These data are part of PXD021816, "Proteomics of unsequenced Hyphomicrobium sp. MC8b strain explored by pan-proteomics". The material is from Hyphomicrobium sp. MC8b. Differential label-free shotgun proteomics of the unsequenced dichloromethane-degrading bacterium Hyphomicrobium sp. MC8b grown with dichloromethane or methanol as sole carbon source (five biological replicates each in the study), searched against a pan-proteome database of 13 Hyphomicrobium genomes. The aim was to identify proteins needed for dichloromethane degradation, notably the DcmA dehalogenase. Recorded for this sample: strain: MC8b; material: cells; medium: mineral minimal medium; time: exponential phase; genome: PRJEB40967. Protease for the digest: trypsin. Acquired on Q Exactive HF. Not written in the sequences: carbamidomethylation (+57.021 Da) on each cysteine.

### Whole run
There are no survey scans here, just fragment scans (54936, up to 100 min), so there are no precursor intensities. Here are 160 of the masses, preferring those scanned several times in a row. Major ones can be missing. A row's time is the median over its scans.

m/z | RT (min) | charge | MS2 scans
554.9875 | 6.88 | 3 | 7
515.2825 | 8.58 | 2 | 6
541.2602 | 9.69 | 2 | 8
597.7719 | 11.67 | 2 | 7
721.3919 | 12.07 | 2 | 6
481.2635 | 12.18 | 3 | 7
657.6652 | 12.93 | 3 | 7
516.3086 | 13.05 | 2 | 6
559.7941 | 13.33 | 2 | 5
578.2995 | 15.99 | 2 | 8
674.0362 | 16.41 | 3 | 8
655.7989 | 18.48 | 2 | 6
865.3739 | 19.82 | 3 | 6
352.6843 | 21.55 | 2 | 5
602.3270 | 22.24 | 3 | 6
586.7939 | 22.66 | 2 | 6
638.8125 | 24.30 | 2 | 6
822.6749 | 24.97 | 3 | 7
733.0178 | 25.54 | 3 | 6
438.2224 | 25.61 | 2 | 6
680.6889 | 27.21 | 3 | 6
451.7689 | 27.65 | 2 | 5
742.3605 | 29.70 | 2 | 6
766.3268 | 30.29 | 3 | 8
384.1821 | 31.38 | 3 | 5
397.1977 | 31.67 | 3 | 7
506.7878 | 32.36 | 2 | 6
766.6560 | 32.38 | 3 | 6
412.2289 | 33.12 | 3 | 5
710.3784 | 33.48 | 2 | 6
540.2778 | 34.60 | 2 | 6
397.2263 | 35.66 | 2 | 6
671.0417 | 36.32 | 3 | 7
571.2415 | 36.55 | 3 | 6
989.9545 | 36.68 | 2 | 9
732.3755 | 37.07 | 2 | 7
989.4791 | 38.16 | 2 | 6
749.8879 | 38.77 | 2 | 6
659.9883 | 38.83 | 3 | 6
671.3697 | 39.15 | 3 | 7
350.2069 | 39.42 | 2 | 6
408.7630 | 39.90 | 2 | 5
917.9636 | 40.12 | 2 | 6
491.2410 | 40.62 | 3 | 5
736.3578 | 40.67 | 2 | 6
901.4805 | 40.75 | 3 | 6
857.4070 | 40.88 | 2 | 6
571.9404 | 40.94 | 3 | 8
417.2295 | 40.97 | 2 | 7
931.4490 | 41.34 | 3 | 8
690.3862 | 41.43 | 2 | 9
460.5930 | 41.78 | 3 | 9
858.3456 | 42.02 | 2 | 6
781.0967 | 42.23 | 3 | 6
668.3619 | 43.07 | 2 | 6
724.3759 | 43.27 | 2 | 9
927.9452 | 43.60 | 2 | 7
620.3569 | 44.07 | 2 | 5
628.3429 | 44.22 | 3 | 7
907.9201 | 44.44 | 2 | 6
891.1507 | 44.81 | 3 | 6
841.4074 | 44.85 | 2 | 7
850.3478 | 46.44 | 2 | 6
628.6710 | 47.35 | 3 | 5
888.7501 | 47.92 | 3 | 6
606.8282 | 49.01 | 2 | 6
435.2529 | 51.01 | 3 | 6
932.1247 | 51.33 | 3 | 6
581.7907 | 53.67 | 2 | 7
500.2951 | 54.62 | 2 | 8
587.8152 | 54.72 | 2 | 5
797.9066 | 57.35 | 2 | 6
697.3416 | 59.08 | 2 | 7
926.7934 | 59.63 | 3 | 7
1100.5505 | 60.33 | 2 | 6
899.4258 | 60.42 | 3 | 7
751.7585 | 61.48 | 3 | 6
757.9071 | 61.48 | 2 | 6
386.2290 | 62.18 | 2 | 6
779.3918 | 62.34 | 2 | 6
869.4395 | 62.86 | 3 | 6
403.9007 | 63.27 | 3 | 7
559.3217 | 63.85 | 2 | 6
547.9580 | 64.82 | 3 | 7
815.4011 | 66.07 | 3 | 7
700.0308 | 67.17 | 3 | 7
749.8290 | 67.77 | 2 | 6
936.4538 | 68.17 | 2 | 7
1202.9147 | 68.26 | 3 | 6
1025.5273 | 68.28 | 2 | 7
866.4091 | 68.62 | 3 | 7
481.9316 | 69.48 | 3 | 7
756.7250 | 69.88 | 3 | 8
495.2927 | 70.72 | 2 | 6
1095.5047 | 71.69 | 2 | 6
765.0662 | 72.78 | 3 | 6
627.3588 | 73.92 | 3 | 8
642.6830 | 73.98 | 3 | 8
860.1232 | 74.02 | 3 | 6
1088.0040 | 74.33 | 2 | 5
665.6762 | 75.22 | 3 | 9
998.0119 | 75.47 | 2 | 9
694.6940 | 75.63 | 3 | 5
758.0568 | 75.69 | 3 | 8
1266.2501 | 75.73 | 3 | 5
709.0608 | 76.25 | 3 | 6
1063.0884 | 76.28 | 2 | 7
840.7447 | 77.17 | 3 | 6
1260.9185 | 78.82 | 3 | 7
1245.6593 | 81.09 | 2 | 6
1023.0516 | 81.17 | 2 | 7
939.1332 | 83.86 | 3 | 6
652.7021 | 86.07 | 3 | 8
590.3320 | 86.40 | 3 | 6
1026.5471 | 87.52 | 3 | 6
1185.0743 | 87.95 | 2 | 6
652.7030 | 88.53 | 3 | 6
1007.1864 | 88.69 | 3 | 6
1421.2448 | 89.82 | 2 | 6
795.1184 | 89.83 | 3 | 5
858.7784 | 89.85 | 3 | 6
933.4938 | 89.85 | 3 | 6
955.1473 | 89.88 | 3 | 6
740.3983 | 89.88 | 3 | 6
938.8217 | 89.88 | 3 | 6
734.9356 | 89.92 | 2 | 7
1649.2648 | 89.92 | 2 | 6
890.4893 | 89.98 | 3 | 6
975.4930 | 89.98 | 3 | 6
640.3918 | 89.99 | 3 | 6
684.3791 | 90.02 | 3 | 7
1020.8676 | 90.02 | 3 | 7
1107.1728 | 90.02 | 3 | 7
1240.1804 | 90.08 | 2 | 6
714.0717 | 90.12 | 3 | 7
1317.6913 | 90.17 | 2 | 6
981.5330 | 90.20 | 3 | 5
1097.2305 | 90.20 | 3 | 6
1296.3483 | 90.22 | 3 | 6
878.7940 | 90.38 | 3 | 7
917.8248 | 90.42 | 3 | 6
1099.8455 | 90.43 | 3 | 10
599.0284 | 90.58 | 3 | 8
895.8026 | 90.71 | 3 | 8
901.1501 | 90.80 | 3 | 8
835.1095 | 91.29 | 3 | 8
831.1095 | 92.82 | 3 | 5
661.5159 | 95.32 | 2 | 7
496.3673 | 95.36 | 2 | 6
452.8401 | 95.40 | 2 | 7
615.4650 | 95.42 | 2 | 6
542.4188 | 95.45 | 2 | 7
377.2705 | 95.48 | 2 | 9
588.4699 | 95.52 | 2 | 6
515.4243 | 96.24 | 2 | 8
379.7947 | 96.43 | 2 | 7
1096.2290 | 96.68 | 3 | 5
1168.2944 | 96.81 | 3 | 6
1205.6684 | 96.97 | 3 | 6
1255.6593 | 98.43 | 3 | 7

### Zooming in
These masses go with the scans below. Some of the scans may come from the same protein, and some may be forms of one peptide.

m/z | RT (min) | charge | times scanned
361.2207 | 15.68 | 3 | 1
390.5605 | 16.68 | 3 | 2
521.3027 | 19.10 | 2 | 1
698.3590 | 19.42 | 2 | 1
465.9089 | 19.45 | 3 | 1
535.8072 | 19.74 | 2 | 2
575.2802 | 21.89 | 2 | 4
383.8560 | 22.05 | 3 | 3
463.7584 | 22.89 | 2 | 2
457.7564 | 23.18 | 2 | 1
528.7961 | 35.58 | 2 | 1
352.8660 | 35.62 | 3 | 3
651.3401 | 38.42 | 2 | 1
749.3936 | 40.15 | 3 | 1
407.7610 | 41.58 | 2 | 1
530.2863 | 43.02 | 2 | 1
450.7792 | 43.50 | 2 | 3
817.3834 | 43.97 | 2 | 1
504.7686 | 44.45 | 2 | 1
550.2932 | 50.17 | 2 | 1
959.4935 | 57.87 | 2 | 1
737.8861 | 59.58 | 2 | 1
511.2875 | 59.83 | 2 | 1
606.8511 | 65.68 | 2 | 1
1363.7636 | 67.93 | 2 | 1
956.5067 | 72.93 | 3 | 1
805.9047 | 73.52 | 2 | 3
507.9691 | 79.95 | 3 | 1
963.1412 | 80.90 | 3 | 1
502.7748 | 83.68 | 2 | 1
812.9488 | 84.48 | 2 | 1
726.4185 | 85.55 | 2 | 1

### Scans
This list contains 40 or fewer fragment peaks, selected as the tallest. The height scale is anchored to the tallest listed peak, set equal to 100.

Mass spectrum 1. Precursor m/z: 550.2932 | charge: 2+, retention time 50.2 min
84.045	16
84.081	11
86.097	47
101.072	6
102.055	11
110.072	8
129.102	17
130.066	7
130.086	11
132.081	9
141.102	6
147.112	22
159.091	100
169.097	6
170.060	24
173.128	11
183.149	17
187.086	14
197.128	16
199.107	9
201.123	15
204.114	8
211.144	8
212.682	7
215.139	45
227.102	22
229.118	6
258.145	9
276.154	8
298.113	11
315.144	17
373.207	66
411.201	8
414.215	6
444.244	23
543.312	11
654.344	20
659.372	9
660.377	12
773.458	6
Labelled peaks: imm E-H2O at 84.05 | imm K-NH3 at 84.08 | imm L/I at 86.10 | imm Q at 101.07 | a_1+ at 102.06 | y_1-H2O+ at 129.10 | y_1-NH3+ at 130.09 | AP-CO internal at 141.10 | y_1+ at 147.11 | imm W at 159.09 | AP internal at 169.10 | PE-CO internal at 199.11 | a_2+ at 215.14 | PE internal at 227.10 | y_2-H2O+ at 258.15 | y_2+ at 276.15 | WQ internal at 315.14 | y_3+ at 373.21 | b_3-H2O+ at 411.20 | WQV internal at 414.22 | y_4+ at 444.24 | y_5+ at 543.31 | y_6-NH3+ at 654.34
Peptide: ELWQVAPEK, probability 99%
Source protein: Electron transfer flavoprotein-ubiquinone oxidoreductase (HYPDE_37903, N0BAF6, Hyphomicrobium denitrificans)

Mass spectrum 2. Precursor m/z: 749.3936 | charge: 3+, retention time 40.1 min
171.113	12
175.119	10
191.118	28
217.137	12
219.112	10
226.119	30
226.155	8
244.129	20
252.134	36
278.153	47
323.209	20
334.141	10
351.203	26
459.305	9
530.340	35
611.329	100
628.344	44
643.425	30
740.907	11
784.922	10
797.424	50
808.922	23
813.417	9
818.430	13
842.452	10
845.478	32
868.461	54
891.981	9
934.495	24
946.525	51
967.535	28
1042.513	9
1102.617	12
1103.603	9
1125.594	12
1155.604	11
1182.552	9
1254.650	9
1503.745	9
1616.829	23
Labelled peaks: none made
Peptide: not identified

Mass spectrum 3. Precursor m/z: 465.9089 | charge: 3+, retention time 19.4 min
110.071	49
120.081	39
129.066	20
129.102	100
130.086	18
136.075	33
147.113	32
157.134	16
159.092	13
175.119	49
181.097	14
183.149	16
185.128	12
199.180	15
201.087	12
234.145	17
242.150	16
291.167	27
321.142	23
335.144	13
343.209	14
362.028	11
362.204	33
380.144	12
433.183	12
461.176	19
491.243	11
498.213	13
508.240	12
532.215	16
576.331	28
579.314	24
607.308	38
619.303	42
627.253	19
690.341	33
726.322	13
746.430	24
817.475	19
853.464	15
Labelled peaks: y_1-H2O+ at 129.10 | y_1-NH3+ at 130.09 | imm Y at 136.08 | y_1+ at 147.11 | y_2+ at 234.15 | y_3+ at 291.17 | y_4+ at 362.20 | TDY internal at 380.14 | y_5+ at 491.24 | b_4+ at 508.24 | a_5+ at 579.31 | b_5+ at 607.31 | y_7+ at 619.30 | y_8+ at 690.34
Peptide: KTDYVVAGAEAGSK, probability 99%
Source protein: DNA ligase (ligA, A0A1I7MU40, Hyphomicrobium facile)

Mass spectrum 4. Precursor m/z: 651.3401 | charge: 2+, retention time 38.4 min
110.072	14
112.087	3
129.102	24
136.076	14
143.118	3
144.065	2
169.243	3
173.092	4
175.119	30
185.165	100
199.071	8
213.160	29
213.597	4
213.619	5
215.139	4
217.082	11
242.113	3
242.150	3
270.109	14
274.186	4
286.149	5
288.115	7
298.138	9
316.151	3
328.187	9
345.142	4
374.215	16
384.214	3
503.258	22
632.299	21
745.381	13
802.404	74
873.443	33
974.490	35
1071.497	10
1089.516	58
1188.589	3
Labelled peaks: imm R-NH3 at 112.09 | TA internal at 173.09 | y_1+ at 175.12 | a_2+ at 185.17 | DT-H2O internal at 199.07 | b_2+ at 213.16 | DT internal at 217.08 | AGL internal at 242.15 | y_2-NH3+ at 286.15 | VDT-H2O internal at 298.14 | VDT internal at 316.15 | b_3+ at 328.19 | DTAG internal at 345.14 | y_3+ at 374.22 | y_4+ at 503.26 | y_5+ at 632.30 | y_6+ at 745.38 | y_7+ at 802.40 | y_8+ at 873.44 | y_9+ at 974.49 | y_10-H2O+ at 1071.50 | y_10+ at 1089.52 | y_11+ at 1188.59
Peptide: LVDTAGLEEAQR, probability 99%
Source protein: GTPase Der (der, A0A1I7NJ98, Hyphomicrobium facile)

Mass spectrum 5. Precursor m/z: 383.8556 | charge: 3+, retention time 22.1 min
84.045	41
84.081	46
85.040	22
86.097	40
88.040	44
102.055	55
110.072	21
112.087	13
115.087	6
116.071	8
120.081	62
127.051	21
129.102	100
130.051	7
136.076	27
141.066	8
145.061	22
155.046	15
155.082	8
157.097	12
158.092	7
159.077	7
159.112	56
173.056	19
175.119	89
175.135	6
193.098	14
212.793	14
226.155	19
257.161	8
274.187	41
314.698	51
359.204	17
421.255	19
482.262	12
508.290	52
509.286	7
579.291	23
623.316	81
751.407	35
Labelled peaks: imm E-H2O at 84.05 | imm K-NH3 at 84.08 | a_1+ at 88.04 | imm E at 102.06 | imm R-NH3 at 112.09 | imm F at 120.08 | a_2+ at 145.06 | b_2-H2O+ at 155.05 | y_1-NH3+ at 158.09 | b_2+ at 173.06 | y_1+ at 175.12 | PK internal at 226.16 | y_2-NH3+ at 257.16 | y_2+ at 274.19 | y_3+ at 421.26 | y_4+ at 508.29 | y_5+ at 623.32 | y_6+ at 751.41
Peptide: DGEPKDSFVR, probability 99%
Source protein: Electron transfer flavoprotein-ubiquinone oxidoreductase (HYPDE_37903, N0BAF6, Hyphomicrobium denitrificans)

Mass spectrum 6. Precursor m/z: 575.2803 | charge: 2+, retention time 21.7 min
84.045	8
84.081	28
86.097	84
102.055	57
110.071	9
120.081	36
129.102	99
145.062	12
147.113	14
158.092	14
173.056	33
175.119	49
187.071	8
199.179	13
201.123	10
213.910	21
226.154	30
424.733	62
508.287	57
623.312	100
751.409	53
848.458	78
Same neutral mass as scan 5, at another charge and at about the same time. Shared peaks include scan 5's b_2+, y_1+, y_4+, y_5+ and y_6+.
Labelled peaks: imm E-H2O at 84.05 | imm K-NH3 at 84.08 | imm E at 102.06 | imm F at 120.08 | a_2+ at 145.06 | y_1-NH3+ at 158.09 | b_2+ at 173.06 | y_1+ at 175.12 | GE internal at 187.07 | PK internal at 226.15 | y_7++ at 424.73 | y_4+ at 508.29 | y_5+ at 623.31 | y_6+ at 751.41 | y_7+ at 848.46
Peptide: DGEPKDSFVR, probability 99%
Source protein: Electron transfer flavoprotein-ubiquinone oxidoreductase (HYPDE_37903, N0BAF6, Hyphomicrobium denitrificans)

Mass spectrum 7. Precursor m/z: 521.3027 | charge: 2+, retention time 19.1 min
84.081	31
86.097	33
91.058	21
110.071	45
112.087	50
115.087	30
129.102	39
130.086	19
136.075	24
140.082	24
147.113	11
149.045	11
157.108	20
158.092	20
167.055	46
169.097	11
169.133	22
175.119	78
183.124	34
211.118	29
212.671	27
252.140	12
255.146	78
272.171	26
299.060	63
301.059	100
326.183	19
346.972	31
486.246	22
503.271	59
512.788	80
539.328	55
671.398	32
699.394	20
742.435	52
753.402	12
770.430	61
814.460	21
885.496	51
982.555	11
Labelled peaks: imm R-NH3 at 112.09 | y_1-H2O+ at 157.11 | y_1-NH3+ at 158.09 | AP internal at 169.10 | y_1+ at 175.12 | b_2-NH3+ at 211.12 | b_4++ at 252.14 | y_2-NH3+ at 255.15 | y_2+ at 272.17 | y_3-NH3+ at 326.18 | b_4-NH3+ at 486.25 | b_4+ at 503.27 | p-NH3++ at 512.79 | y_5+ at 539.33 | a_6+ at 671.40 | b_6+ at 699.39 | a_7+ at 742.44 | b_7-NH3+ at 753.40 | b_7+ at 770.43 | y_7+ at 814.46 | y_8+ at 885.50
Peptide: RAFQPVAPR, probability 99%
Source protein: GcrA cell cycle regulator (SAMN04488557_0036, A0A1I7MTH5, Hyphomicrobium facile)

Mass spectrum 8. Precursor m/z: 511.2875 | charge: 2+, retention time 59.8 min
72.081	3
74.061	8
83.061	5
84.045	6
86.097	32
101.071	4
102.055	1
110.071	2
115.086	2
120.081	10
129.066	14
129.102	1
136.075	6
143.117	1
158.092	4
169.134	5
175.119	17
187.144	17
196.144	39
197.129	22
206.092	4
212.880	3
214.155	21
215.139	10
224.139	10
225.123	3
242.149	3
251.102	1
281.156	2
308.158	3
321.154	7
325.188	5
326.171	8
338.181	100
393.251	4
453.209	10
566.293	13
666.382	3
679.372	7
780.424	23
Labelled peaks: imm T at 74.06 | imm Q-NH3 at 84.05 | imm L/I at 86.10 | a_1+ at 101.07 | imm Y at 136.08 | y_1-NH3+ at 158.09 | y_1+ at 175.12 | IT-CO internal at 187.14 | IT-H2O internal at 197.13 | a_2+ at 214.16 | IT internal at 215.14 | b_2-H2O+ at 224.14 | b_2-NH3+ at 225.12 | b_2+ at 242.15 | y_2-NH3+ at 321.15 | b_3-H2O+ at 325.19 | b_3-NH3+ at 326.17 | y_2+ at 338.18 | y_3+ at 453.21 | y_4+ at 566.29 | b_6-H2O+ at 666.38 | y_5+ at 679.37 | y_6+ at 780.42
Peptide: QITLLDYR, probability 99%
Source protein: Soluble lytic murein transglycosylase (SAMN04488557_3151, A0A1I7NRW8, Hyphomicrobium facile)

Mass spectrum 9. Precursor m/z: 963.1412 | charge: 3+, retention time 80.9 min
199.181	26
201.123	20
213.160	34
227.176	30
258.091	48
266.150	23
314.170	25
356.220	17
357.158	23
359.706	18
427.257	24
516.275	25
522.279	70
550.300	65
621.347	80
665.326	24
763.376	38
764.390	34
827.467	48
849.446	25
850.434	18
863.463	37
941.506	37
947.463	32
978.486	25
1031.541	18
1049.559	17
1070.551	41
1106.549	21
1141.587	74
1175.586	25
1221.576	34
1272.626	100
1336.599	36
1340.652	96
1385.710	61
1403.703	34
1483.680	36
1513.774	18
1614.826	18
Labelled peaks: DVV internal at 314.17 | b_6++ at 359.71 | b_9-H2O++ at 516.28 | b_4+ at 522.28 | y_4+ at 550.30 | b_5+ at 621.35 | y_5+ at 665.33 | y_6+ at 764.39 | b_7+ at 849.45 | y_7+ at 863.46 | y_8+ at 978.49 | b_9-H2O+ at 1031.54 | b_9+ at 1049.56 | y_9+ at 1106.55 | y_10+ at 1221.58 | y_11+ at 1336.60 | y_12+ at 1483.68
Peptide: IRHDVPMLSLGNAFDDQDVVDFVER, probability 99%
Source protein: DNA ligase (ligA, A0A1I7MU40, Hyphomicrobium facile)

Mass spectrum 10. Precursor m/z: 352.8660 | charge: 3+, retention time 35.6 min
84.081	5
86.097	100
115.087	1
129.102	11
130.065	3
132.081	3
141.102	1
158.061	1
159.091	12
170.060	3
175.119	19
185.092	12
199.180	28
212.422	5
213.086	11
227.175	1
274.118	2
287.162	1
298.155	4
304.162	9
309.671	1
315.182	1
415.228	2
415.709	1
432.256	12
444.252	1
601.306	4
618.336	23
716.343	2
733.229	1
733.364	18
Labelled peaks: imm K-NH3 at 84.08 | imm L/I at 86.10 | imm W at 159.09 | y_1+ at 175.12 | PD-CO internal at 185.09 | a_2+ at 199.18 | PD internal at 213.09 | b_2+ at 227.18 | y_2+ at 304.16 | y_4++ at 309.67 | WK internal at 315.18 | y_3-NH3+ at 415.23 | y_6++ at 415.71 | y_3+ at 432.26 | y_4-NH3+ at 601.31 | y_4+ at 618.34 | y_5-NH3+ at 716.34 | y_5+ at 733.36
Peptide: LIPDWKER, probability 99%
Source protein: Electron transfer flavoprotein-ubiquinone oxidoreductase (HYPDE_37903, N0BAF6, Hyphomicrobium denitrificans)

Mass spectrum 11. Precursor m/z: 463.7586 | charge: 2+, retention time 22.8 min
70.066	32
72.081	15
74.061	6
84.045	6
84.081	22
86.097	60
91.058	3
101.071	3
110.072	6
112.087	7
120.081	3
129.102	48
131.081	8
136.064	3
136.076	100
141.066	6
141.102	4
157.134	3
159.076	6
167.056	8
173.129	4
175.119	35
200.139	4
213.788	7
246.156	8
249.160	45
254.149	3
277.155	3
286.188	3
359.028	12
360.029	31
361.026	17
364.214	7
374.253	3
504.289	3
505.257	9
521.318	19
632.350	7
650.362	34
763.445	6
Labelled peaks: imm E-H2O at 84.05 | imm K-NH3 at 84.08 | imm L/I at 86.10 | imm R-NH3 at 112.09 | imm F at 120.08 | imm Y at 136.08 | y_1+ at 175.12 | AK internal at 200.14 | a_2+ at 249.16 | b_2+ at 277.16 | y_2-NH3+ at 286.19 | y_3+ at 374.25 | y_4-NH3+ at 504.29 | y_4+ at 521.32 | y_5-H2O+ at 632.35 | y_5+ at 650.36 | y_6+ at 763.45
Peptide: YIEFAKR, probability 99%
Source protein: Phosphoglucosamine mutase (glmM, N0BE55, Hyphomicrobium denitrificans)

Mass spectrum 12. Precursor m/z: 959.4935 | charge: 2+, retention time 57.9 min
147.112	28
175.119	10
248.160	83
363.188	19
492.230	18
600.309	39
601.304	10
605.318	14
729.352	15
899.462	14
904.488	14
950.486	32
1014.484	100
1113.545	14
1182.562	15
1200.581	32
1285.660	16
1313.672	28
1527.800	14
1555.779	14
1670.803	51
Labelled peaks: y_1+ at 147.11 | y_2+ at 248.16 | y_3+ at 363.19 | y_4+ at 492.23 | b_5+ at 600.31 | y_5+ at 605.32 | b_6+ at 729.35 | b_8+ at 899.46 | y_8+ at 904.49 | p-H2O++ at 950.49 | b_9+ at 1014.48 | b_10+ at 1113.55 | b_11-H2O+ at 1182.56 | b_11+ at 1200.58 | b_12+ at 1313.67 | a_14+ at 1527.80 | b_14+ at 1555.78 | b_15+ at 1670.80
Peptide: VQRSD[+14.0157]EGIDVSLLEDTK, probability 55% or VQR[+14.0157]SDEGIDVSLLEDTK, probability 30%
Source protein: Large ribosomal subunit protein uL6 (rplF, A0A1I7NCS5, Hyphomicrobium facile)

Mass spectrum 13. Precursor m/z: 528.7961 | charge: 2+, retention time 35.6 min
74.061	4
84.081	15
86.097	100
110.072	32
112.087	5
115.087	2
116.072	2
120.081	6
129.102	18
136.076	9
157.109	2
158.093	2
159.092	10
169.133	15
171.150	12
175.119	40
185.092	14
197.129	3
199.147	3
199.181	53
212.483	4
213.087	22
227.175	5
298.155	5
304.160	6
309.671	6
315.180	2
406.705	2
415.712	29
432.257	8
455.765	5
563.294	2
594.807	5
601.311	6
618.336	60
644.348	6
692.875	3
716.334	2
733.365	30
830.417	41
Same neutral mass as scan 10, in a different charge state and at about the same time. The peaks in common include that scan's b_2+, y_1+, y_2+, y_3+, y_4+, y_4++, y_5+ and y_6++.
Labelled peaks: imm K-NH3 at 84.08 | imm L/I at 86.10 | imm R-NH3 at 112.09 | y_1-H2O+ at 157.11 | y_1-NH3+ at 158.09 | imm W at 159.09 | y_1+ at 175.12 | PD-CO internal at 185.09 | a_2+ at 199.18 | PD internal at 213.09 | b_2+ at 227.18 | y_2+ at 304.16 | y_4++ at 309.67 | WK internal at 315.18 | y_6-H2O++ at 406.71 | y_6++ at 415.71 | y_3+ at 432.26 | y_4-NH3+ at 601.31 | y_4+ at 618.34 | y_5-NH3+ at 716.33 | y_5+ at 733.37 | y_6+ at 830.42
Peptide: LIPDWKER, probability 99%
Source protein: Electron transfer flavoprotein-ubiquinone oxidoreductase (HYPDE_37903, N0BAF6, Hyphomicrobium denitrificans)

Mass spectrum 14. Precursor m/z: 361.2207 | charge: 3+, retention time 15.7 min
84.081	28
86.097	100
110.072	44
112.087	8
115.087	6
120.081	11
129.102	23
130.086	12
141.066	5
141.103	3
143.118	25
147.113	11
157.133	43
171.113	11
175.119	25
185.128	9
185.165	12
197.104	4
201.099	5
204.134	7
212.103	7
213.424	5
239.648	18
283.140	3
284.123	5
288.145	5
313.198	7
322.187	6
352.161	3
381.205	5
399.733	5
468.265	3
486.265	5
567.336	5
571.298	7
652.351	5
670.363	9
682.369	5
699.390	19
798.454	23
Labelled peaks: imm K-NH3 at 84.08 | imm L/I at 86.10 | imm R-NH3 at 112.09 | y_1-H2O+ at 129.10 | y_1-NH3+ at 130.09 | a_2+ at 143.12 | y_1+ at 147.11 | AI-CO internal at 157.13 | b_2+ at 171.11 | AI internal at 185.13 | y_2+ at 204.13 | PN internal at 212.10 | PNA internal at 283.14 | VGR internal at 313.20 | y_8++ at 399.73 | y_5+ at 486.27 | y_7-NH3+ at 682.37 | y_7+ at 699.39 | y_8+ at 798.45
Peptide: VAIVGRPNAGK, probability 99%
Source protein: GTPase Der (der, A0A1I7NJ98, Hyphomicrobium facile)

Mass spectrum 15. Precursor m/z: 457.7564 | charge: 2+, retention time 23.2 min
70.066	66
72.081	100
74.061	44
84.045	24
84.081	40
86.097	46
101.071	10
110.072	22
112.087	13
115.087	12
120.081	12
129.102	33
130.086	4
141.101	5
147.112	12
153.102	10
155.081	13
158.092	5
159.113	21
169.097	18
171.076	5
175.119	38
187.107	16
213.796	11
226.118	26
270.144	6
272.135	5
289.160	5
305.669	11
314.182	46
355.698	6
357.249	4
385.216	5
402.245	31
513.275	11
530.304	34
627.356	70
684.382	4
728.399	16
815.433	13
Labelled peaks: imm P at 70.07 | imm V at 72.08 | imm T at 74.06 | imm Q-NH3 at 84.05 | imm L/I at 86.10 | imm Q at 101.07 | imm R-NH3 at 112.09 | y_1-NH3+ at 158.09 | a_2+ at 159.11 | b_2-H2O+ at 169.10 | y_1+ at 175.12 | b_2+ at 187.11 | PQ internal at 226.12 | b_3-H2O+ at 270.14 | y_2-NH3+ at 272.14 | y_2+ at 289.16 | y_5-NH3++ at 305.67 | y_5++ at 314.18 | y_6-H2O++ at 355.70 | y_3-NH3+ at 385.22 | y_3+ at 402.25 | y_4+ at 530.30 | y_5+ at 627.36 | y_6+ at 728.40 | y_7+ at 815.43
Peptide: VSTPQLNR, probability 99%
Source protein: a variant or close relative of GTPase Der (der, A0A1I7NJ98, Hyphomicrobium facile)

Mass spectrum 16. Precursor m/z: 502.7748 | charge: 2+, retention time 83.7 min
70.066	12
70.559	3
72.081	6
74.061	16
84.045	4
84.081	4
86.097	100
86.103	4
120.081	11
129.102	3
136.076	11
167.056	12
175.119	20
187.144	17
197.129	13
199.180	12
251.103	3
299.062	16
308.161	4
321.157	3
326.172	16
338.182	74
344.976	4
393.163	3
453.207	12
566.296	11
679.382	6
Against scan 8, the neutral mass is about 17.03 Da lighter. Recurring here: that scan's y_1+, y_2+, y_3+, y_4+ and y_5+.
Labelled peaks: imm T at 74.06 | a_1+ at 84.05 | imm L/I at 86.10 | imm Y at 136.08 | y_1+ at 175.12 | a_2+ at 197.13 | b_3-H2O+ at 308.16 | y_2-NH3+ at 321.16 | b_3+ at 326.17 | y_2+ at 338.18 | y_3+ at 453.21 | y_4+ at 566.30 | y_5+ at 679.38
Peptide: [-17.0265]-QITLLDYR, probability 99%
Source protein: Soluble lytic murein transglycosylase (SAMN04488557_3151, A0A1I7NRW8, Hyphomicrobium facile)

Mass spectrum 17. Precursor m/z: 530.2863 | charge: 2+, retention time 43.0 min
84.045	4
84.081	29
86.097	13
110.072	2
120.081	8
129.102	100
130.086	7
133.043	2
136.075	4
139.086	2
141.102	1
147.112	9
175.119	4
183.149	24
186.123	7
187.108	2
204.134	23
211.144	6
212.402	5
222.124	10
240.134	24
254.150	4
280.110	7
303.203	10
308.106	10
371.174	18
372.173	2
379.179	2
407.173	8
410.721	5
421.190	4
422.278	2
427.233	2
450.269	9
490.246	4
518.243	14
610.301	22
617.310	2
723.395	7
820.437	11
Labelled peaks: a_1+ at 84.05 | imm K-NH3 at 84.08 | imm L/I at 86.10 | imm F at 120.08 | y_1-H2O+ at 129.10 | y_1-NH3+ at 130.09 | imm C(cam) at 133.04 | y_1+ at 147.11 | y_2-H2O+ at 186.12 | y_2-NH3+ at 187.11 | y_2+ at 204.13 | b_2-H2O+ at 222.12 | b_2+ at 240.13 | y_3+ at 303.20 | PIC internal at 371.17 | CFV internal at 407.17 | y_7++ at 410.72 | ICF internal at 421.19 | a_4+ at 422.28 | b_4+ at 450.27 | PICF internal at 518.24 | b_5+ at 610.30 | PICFV internal at 617.31 | y_7+ at 820.44
Peptide: [-17.0265]-QKPICFVGK, probability 99%

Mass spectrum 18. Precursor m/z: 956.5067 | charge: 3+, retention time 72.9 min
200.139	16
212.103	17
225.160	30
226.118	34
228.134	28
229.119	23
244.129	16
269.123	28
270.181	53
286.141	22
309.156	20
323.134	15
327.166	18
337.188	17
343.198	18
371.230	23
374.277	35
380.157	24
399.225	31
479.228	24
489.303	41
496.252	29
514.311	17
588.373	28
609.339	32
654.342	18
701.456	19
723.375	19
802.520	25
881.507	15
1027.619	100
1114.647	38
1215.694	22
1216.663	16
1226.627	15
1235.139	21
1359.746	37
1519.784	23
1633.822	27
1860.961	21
Labelled peaks: PNG internal at 269.12 | b_3+ at 270.18 | GVE internal at 286.14 | a_4+ at 371.23 | y_3+ at 374.28 | b_4+ at 399.23 | PNGLN internal at 496.25 | b_12-H2O+ at 1216.66 | y_23-NH3++ at 1226.63 | y_23++ at 1235.14 | y_15+ at 1633.82 | y_17+ at 1860.96
Peptide: IGVEPNGLNINLSCGSTAP[+15.9949]ELLVEKVK, probability 30%
Source protein: Phosphoglucosamine mutase (glmM, N0BE55, Hyphomicrobium denitrificans), if the peptide is right

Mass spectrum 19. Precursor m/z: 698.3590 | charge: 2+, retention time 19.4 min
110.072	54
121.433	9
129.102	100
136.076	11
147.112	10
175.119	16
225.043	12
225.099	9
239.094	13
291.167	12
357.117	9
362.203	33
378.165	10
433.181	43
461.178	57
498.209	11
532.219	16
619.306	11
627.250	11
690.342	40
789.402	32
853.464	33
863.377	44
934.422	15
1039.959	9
The same neutral mass as scan 3, at another charge and at about the same time. Shared peaks include that scan's y_1+, y_3+, y_4+, y_7+ and y_8+.
Labelled peaks: y_1-H2O+ at 129.10 | imm Y at 136.08 | y_1+ at 147.11 | y_3+ at 291.17 | y_4+ at 362.20 | DYV internal at 378.17 | y_7+ at 619.31 | y_8+ at 690.34 | y_9+ at 789.40
Peptide: KTDYVVAGAEAGSK, probability 90%
Source protein: DNA ligase (ligA, A0A1I7MU40, Hyphomicrobium facile)

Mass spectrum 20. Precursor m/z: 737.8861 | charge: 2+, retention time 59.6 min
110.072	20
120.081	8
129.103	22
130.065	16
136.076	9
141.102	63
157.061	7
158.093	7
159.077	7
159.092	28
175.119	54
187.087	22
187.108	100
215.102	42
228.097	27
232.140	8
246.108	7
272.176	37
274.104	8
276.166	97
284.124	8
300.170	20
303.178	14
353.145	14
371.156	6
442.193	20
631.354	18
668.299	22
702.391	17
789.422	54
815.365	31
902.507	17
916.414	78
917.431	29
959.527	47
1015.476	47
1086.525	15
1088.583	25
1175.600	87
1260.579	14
Labelled peaks: y_1-NH3+ at 158.09 | imm W at 159.09 | y_1+ at 175.12 | SAS-H2O internal at 228.10 | y_2+ at 232.14 | SAS internal at 246.11 | a_2+ at 272.18 | SEG internal at 274.10 | b_2+ at 300.17 | y_3+ at 303.18 | y_6+ at 631.35 | y_7+ at 702.39 | y_8+ at 789.42 | y_9+ at 902.51 | y_10+ at 959.53 | y_12+ at 1175.60
Peptide: LWSEGLSASQIAGR, probability 99%
Source protein: GcrA cell cycle regulator (SAMN04488557_0036, A0A1I7MTH5, Hyphomicrobium facile)

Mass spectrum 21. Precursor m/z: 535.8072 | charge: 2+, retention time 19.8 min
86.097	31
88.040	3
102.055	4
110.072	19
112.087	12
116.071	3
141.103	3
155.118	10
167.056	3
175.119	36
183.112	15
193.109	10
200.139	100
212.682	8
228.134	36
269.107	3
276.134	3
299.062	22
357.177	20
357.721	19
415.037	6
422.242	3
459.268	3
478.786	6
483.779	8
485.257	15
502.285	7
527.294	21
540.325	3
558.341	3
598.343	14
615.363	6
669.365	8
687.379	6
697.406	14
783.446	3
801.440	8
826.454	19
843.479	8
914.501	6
Labelled peaks: none made
Peptide: unknown

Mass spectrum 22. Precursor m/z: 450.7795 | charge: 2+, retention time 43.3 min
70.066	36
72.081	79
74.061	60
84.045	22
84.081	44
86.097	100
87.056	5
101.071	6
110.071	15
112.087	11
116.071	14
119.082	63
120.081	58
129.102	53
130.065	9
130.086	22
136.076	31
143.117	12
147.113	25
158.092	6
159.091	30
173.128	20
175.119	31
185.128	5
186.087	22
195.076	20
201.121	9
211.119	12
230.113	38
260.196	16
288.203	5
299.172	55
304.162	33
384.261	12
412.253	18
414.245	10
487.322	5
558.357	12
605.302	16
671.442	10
Labelled peaks: a_1+ at 74.06 | imm Q-NH3 at 84.05 | imm K-NH3 at 84.08 | imm L/I at 86.10 | imm N at 87.06 | imm Q at 101.07 | y_1-H2O+ at 129.10 | y_1-NH3+ at 130.09 | y_1+ at 147.11 | b_2+ at 230.11 | y_2+ at 260.20 | IAN internal at 299.17 | IANL internal at 412.25 | y_4+ at 487.32 | y_5+ at 558.36 | y_6+ at 671.44
Peptide: TQIANLIK, probability 99%
Source protein: Large ribosomal subunit protein uL6 (rplF, A0A1I7NCS5, Hyphomicrobium facile)

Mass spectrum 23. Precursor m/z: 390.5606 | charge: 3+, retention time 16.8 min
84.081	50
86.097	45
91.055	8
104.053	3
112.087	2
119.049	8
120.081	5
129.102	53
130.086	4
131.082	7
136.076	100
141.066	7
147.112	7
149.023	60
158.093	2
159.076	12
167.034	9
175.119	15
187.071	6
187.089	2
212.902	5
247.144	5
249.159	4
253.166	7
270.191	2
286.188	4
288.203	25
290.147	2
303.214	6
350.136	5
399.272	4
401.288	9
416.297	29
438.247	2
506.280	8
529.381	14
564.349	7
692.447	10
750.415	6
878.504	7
Labelled peaks: imm K-NH3 at 84.08 | imm L/I at 86.10 | imm R-NH3 at 112.09 | y_1-H2O+ at 129.10 | y_1-NH3+ at 130.09 | imm Y at 136.08 | y_1+ at 147.11 | GE-CO internal at 159.08 | GE internal at 187.07 | LR internal at 270.19 | y_2-NH3+ at 286.19 | y_2+ at 303.21 | GEY internal at 350.14 | y_3-NH3+ at 399.27 | y_3+ at 416.30 | y_4+ at 529.38 | y_5+ at 692.45 | y_7+ at 878.50
Peptide: YKGEYILRK, probability 99%
Source protein: Large ribosomal subunit protein uL6 (rplF, A0A1I7NCS5, Hyphomicrobium facile)

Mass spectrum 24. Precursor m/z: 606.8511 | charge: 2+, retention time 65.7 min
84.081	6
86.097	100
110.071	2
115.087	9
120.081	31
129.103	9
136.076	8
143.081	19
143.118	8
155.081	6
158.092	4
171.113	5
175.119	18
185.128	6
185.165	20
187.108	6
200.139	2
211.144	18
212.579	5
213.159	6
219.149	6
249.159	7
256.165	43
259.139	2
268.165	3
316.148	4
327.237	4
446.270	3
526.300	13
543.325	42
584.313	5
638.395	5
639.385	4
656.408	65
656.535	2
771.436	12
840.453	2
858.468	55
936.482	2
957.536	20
Labelled peaks: imm L/I at 86.10 | a_2+ at 115.09 | b_2+ at 143.08 | GL-CO internal at 143.12 | PG internal at 155.08 | y_1-NH3+ at 158.09 | GL internal at 171.11 | y_1+ at 175.12 | AL internal at 185.13 | LV-CO internal at 185.17 | VS internal at 187.11 | LP internal at 211.14 | LV internal at 213.16 | b_3+ at 256.17 | y_2-NH3+ at 259.14 | LPG internal at 268.17 | SDL internal at 316.15 | y_4+ at 446.27 | y_5-NH3+ at 526.30 | y_5+ at 543.33 | y_6-H2O+ at 638.40 | y_6-NH3+ at 639.39 | y_6+ at 656.41 | y_7+ at 771.44 | y_8-H2O+ at 840.45 | y_8+ at 858.47 | y_9+ at 957.54
Peptide: AALVSDLPGLTR, probability 99%
Source protein: GTPase Der (der, A0A1I7NJ98, Hyphomicrobium facile)

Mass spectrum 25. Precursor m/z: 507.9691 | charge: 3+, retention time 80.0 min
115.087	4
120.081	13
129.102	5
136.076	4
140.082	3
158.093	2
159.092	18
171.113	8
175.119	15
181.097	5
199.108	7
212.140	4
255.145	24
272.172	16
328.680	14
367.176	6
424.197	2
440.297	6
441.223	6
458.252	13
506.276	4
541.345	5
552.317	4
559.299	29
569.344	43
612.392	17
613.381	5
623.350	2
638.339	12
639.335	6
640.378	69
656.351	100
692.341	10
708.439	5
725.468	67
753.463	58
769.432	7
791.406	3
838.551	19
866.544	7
Labelled peaks: none made
Peptide: no peptide assigned

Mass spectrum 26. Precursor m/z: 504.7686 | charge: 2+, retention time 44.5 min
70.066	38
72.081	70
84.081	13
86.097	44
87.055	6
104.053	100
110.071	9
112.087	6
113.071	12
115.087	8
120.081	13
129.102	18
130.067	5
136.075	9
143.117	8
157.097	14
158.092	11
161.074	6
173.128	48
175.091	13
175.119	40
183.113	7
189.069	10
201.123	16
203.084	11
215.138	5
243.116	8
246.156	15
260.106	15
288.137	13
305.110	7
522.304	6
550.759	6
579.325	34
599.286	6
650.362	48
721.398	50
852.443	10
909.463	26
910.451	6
Labelled peaks: imm V at 72.08 | imm M at 104.05 | imm R-NH3 at 112.09 | imm F at 120.08 | a_2+ at 129.10 | b_2+ at 157.10 | y_1-NH3+ at 158.09 | GM-CO internal at 161.07 | TV-CO internal at 173.13 | MA-CO internal at 175.09 | y_1+ at 175.12 | TV-H2O internal at 183.11 | GM internal at 189.07 | TV internal at 201.12 | MA internal at 203.08 | GMA internal at 260.11 | b_3+ at 288.14 | y_4+ at 522.30 | y_5+ at 579.33 | y_6+ at 650.36 | y_7+ at 721.40 | y_8+ at 852.44 | y_9+ at 909.46
Peptide: VGMAAGTVFR, probability 99%
Source protein: Phosphoglucosamine mutase (glmM, N0BE55, Hyphomicrobium denitrificans)

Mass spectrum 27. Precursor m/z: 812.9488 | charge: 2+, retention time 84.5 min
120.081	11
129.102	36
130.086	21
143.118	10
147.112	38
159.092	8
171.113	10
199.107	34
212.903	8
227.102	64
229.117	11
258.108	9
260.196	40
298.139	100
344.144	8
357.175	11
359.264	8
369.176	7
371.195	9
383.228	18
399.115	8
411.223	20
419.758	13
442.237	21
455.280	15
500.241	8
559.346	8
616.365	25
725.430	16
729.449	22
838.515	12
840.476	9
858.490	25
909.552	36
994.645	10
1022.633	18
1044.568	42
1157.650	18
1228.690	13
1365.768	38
Labelled peaks: y_1-H2O+ at 129.10 | y_1-NH3+ at 130.09 | a_2+ at 143.12 | y_1+ at 147.11 | imm W at 159.09 | b_2+ at 171.11 | GAE internal at 258.11 | y_2+ at 260.20 | APE internal at 298.14 | GAEV internal at 357.18 | y_3+ at 359.26 | APEA internal at 369.18 | ELGA internal at 371.20 | PEAL internal at 411.22 | y_5+ at 559.35 | y_6+ at 616.37 | y_7+ at 729.45 | y_8-H2O+ at 840.48 | y_8+ at 858.49 | y_9+ at 1044.57 | y_10+ at 1157.65 | y_11+ at 1228.69
Peptide: VAPEALWELGAEVIK, probability 99%
Source protein: Phosphoglucosamine mutase (glmM, N0BE55, Hyphomicrobium denitrificans)

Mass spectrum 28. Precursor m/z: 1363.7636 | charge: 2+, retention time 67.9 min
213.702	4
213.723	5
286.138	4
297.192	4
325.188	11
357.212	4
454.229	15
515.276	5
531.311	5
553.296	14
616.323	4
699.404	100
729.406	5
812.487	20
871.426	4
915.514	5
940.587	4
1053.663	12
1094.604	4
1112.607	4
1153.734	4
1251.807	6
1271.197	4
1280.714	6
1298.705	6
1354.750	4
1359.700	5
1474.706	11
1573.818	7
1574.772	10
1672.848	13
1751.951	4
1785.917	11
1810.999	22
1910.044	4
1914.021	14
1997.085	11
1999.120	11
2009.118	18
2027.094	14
Labelled peaks: GVE internal at 286.14 | PAGV internal at 325.19 | y_3-H2O+ at 357.21 | PAGVE internal at 454.23 | b_5+ at 515.28 | y_5+ at 531.31 | PAGVEV internal at 553.30 | b_6+ at 616.32 | y_7+ at 699.40 | b_7+ at 729.41 | y_8+ at 812.49 | b_9+ at 915.51 | y_9+ at 940.59 | y_10+ at 1053.66 | y_12+ at 1251.81 | p-NH3++ at 1354.75 | b_13+ at 1359.70 | b_14+ at 1474.71 | b_16+ at 1672.85 | b_17+ at 1785.92 | y_17+ at 1811.00 | y_18+ at 1910.04 | b_18+ at 1914.02 | y_19+ at 1997.09 | a_19+ at 1999.12 | b_19-H2O+ at 2009.12 | b_19+ at 2027.09
Peptide: GKDTLTLSVGYSHDVVLKIPAGVEVK at M+1, probability 90%
Source protein: a variant or close relative of Large ribosomal subunit protein uL6 (rplF, A0A1I7NCS5, Hyphomicrobium facile)

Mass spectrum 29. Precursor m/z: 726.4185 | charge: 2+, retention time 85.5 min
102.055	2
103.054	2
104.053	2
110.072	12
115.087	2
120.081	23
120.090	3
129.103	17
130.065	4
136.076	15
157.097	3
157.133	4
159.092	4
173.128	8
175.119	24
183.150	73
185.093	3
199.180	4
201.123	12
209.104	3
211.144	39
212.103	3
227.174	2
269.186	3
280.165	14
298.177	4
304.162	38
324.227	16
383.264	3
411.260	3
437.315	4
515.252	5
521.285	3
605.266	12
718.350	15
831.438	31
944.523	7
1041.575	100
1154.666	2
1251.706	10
Labelled peaks: imm E at 102.06 | SP-CO internal at 157.10 | imm W at 159.09 | a_2+ at 173.13 | y_1+ at 175.12 | PL-CO internal at 183.15 | SP internal at 185.09 | IL-CO internal at 199.18 | b_2+ at 201.12 | PL internal at 211.14 | IL internal at 227.17 | b_3-H2O+ at 280.17 | b_3+ at 298.18 | y_2+ at 304.16 | LPI internal at 324.23 | a_4+ at 383.26 | b_4+ at 411.26 | LPIL internal at 437.32 | y_8++ at 521.29 | y_4+ at 605.27 | y_5+ at 718.35 | y_6+ at 831.44 | y_7+ at 944.52 | y_8+ at 1041.58 | y_9+ at 1154.67 | y_10+ at 1251.71
Peptide: LSPLPILLWDER, probability 99%
Source protein: Putative pre-16S rRNA nuclease (HYPDE_35168, N0BF03, Hyphomicrobium denitrificans)

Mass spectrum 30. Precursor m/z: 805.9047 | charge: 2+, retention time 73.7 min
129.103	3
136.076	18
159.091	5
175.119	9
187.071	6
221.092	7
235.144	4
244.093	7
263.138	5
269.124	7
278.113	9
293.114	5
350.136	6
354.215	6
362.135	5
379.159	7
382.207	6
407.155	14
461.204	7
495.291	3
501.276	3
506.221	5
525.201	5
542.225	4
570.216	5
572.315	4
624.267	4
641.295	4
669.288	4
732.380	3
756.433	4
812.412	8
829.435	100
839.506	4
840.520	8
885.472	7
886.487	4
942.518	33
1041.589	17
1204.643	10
Labelled peaks: imm Y at 136.08 | y_1+ at 175.12 | GE internal at 187.07 | b_2+ at 221.09 | YV-CO internal at 235.14 | GGE internal at 244.09 | YV internal at 263.14 | PGN internal at 269.12 | b_3+ at 278.11 | EY internal at 293.11 | GEY internal at 350.14 | a_4+ at 379.16 | IPGN internal at 382.21 | b_4+ at 407.16 | PGNIL internal at 495.29 | a_5+ at 542.23 | b_5+ at 570.22 | a_6+ at 641.30 | b_6+ at 669.29 | y_6+ at 732.38 | y_7-NH3+ at 812.41 | y_7+ at 829.44 | y_8+ at 942.52 | y_9+ at 1041.59 | y_10+ at 1204.64
Peptide: YGGEYVIPGNILCR, probability 99%
Source protein: Large ribosomal subunit protein bL27 (rpmA, A0A1I7MTP5, Hyphomicrobium facile)

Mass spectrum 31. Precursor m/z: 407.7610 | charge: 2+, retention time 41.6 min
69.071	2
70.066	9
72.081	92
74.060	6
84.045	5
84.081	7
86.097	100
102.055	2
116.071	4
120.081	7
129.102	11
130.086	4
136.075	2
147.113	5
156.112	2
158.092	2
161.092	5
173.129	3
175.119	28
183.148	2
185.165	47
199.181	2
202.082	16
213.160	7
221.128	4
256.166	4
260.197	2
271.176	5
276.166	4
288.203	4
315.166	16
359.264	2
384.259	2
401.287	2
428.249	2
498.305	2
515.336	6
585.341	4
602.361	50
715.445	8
Labelled peaks: imm V at 72.08 | imm T at 74.06 | imm L/I at 86.10 | y_1-NH3+ at 158.09 | y_1+ at 175.12 | a_2+ at 185.17 | b_2+ at 213.16 | y_2-NH3+ at 271.18 | y_2+ at 288.20 | GGVT internal at 315.17 | y_6-NH3+ at 585.34 | y_6+ at 602.36 | y_7+ at 715.45
Peptide: VLGGVTIR, probability 55%

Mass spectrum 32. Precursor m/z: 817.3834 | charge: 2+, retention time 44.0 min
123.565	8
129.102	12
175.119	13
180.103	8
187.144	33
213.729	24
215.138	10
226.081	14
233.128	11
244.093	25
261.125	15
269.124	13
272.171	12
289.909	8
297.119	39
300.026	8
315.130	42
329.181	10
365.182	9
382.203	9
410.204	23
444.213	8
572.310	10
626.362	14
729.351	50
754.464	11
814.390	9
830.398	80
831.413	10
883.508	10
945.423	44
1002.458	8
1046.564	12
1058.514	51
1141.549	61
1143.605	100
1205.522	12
Labelled peaks: none made
Peptide: no confident match

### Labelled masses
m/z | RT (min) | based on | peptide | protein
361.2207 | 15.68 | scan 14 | VAIVGRPNAGK | der
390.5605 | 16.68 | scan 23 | YKGEYILRK | rplF
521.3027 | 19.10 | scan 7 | RAFQPVAPR | GcrA cell cycle regulator (A0A1I7MTH5)
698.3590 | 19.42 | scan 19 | KTDYVVAGAEAGSK | ligA
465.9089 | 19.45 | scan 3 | KTDYVVAGAEAGSK | ligA
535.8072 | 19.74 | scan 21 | unknown | -
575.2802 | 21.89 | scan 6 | DGEPKDSFVR | Electron transfer flavoprotein-ubiquinone oxidoreductase (N0BAF6)
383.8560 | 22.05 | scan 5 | DGEPKDSFVR | Electron transfer flavoprotein-ubiquinone oxidoreductase (N0BAF6)
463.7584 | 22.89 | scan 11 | YIEFAKR | glmM
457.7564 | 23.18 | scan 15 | VSTPQLNR | a variant or close relative of der
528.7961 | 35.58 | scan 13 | LIPDWKER | Electron transfer flavoprotein-ubiquinone oxidoreductase (N0BAF6)
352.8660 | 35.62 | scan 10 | LIPDWKER | Electron transfer flavoprotein-ubiquinone oxidoreductase (N0BAF6)
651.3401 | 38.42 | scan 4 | LVDTAGLEEAQR | der
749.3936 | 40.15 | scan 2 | unknown | -
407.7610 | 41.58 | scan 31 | VLGGVTIR (uncertain) | -
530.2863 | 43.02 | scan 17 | [-17.0265]-QKPICFVGK | -
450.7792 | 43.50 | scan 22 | TQIANLIK | rplF
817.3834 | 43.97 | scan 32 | unknown | -
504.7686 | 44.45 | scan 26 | VGMAAGTVFR | glmM
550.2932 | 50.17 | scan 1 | ELWQVAPEK | Electron transfer flavoprotein-ubiquinone oxidoreductase (N0BAF6)
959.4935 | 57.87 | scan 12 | VQRSD[+14.0157]EGIDVSLLEDTK (site uncertain) | rplF
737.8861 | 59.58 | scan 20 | LWSEGLSASQIAGR | GcrA cell cycle regulator (A0A1I7MTH5)
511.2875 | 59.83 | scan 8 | QITLLDYR | Soluble lytic murein transglycosylase (A0A1I7NRW8)
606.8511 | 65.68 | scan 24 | AALVSDLPGLTR | der
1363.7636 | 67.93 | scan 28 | GKDTLTLSVGYSHDVVLKIPAGVEVK at M+1 | a variant or close relative of rplF
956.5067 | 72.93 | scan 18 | IGVEPNGLNINLSCGSTAP[+15.9949]ELLVEKVK (only a guess) | glmM, if the peptide is right
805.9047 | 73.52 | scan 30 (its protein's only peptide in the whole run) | YGGEYVIPGNILCR | rpmA (rests on one peptide)
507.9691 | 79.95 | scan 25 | unknown | -
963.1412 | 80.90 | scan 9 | IRHDVPMLSLGNAFDDQDVVDFVER | ligA
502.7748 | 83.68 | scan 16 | [-17.0265]-QITLLDYR | Soluble lytic murein transglycosylase (A0A1I7NRW8)
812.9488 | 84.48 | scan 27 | VAPEALWELGAEVIK | glmM
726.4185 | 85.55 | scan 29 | LSPLPILLWDER | Putative pre-16S rRNA nuclease (N0BF03)

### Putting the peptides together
- Scans 1, 5, 6, 10 and 13: 3 peptides of Electron transfer flavoprotein-ubiquinone oxidoreductase (HYPDE_37903, N0BAF6, Hyphomicrobium denitrificans). These scans cover residues 74-81, 172-181 and 225-233 of its 560 residues.
- Scans 3, 9 and 19: 2 peptides of DNA ligase (ligA, A0A1I7MU40, Hyphomicrobium facile). These scans cover residues 66-90 and 650-663 of its 687 residues.
- Scans 4, 14, 15 and 24: 4 peptides of GTPase Der (der, A0A1I7NJ98, Hyphomicrobium facile) or of its close relatives.
- Scans 7 and 20: 2 peptides of GcrA cell cycle regulator (SAMN04488557_0036, A0A1I7MTH5, Hyphomicrobium facile). These scans cover residues 14-27 and 149-157 of its 187 residues.
- Scans 11, 26 and 27: 3 peptides of Phosphoglucosamine mutase (glmM, N0BE55, Hyphomicrobium denitrificans). These scans cover residues 28-37, 160-166 and 191-205 of its 449 residues. Scan 18 may belong here too.
- Scans 12, 22, 23 and 28: 4 peptides of Large ribosomal subunit protein uL6 (rplF, A0A1I7NCS5, Hyphomicrobium facile) or of its close relatives.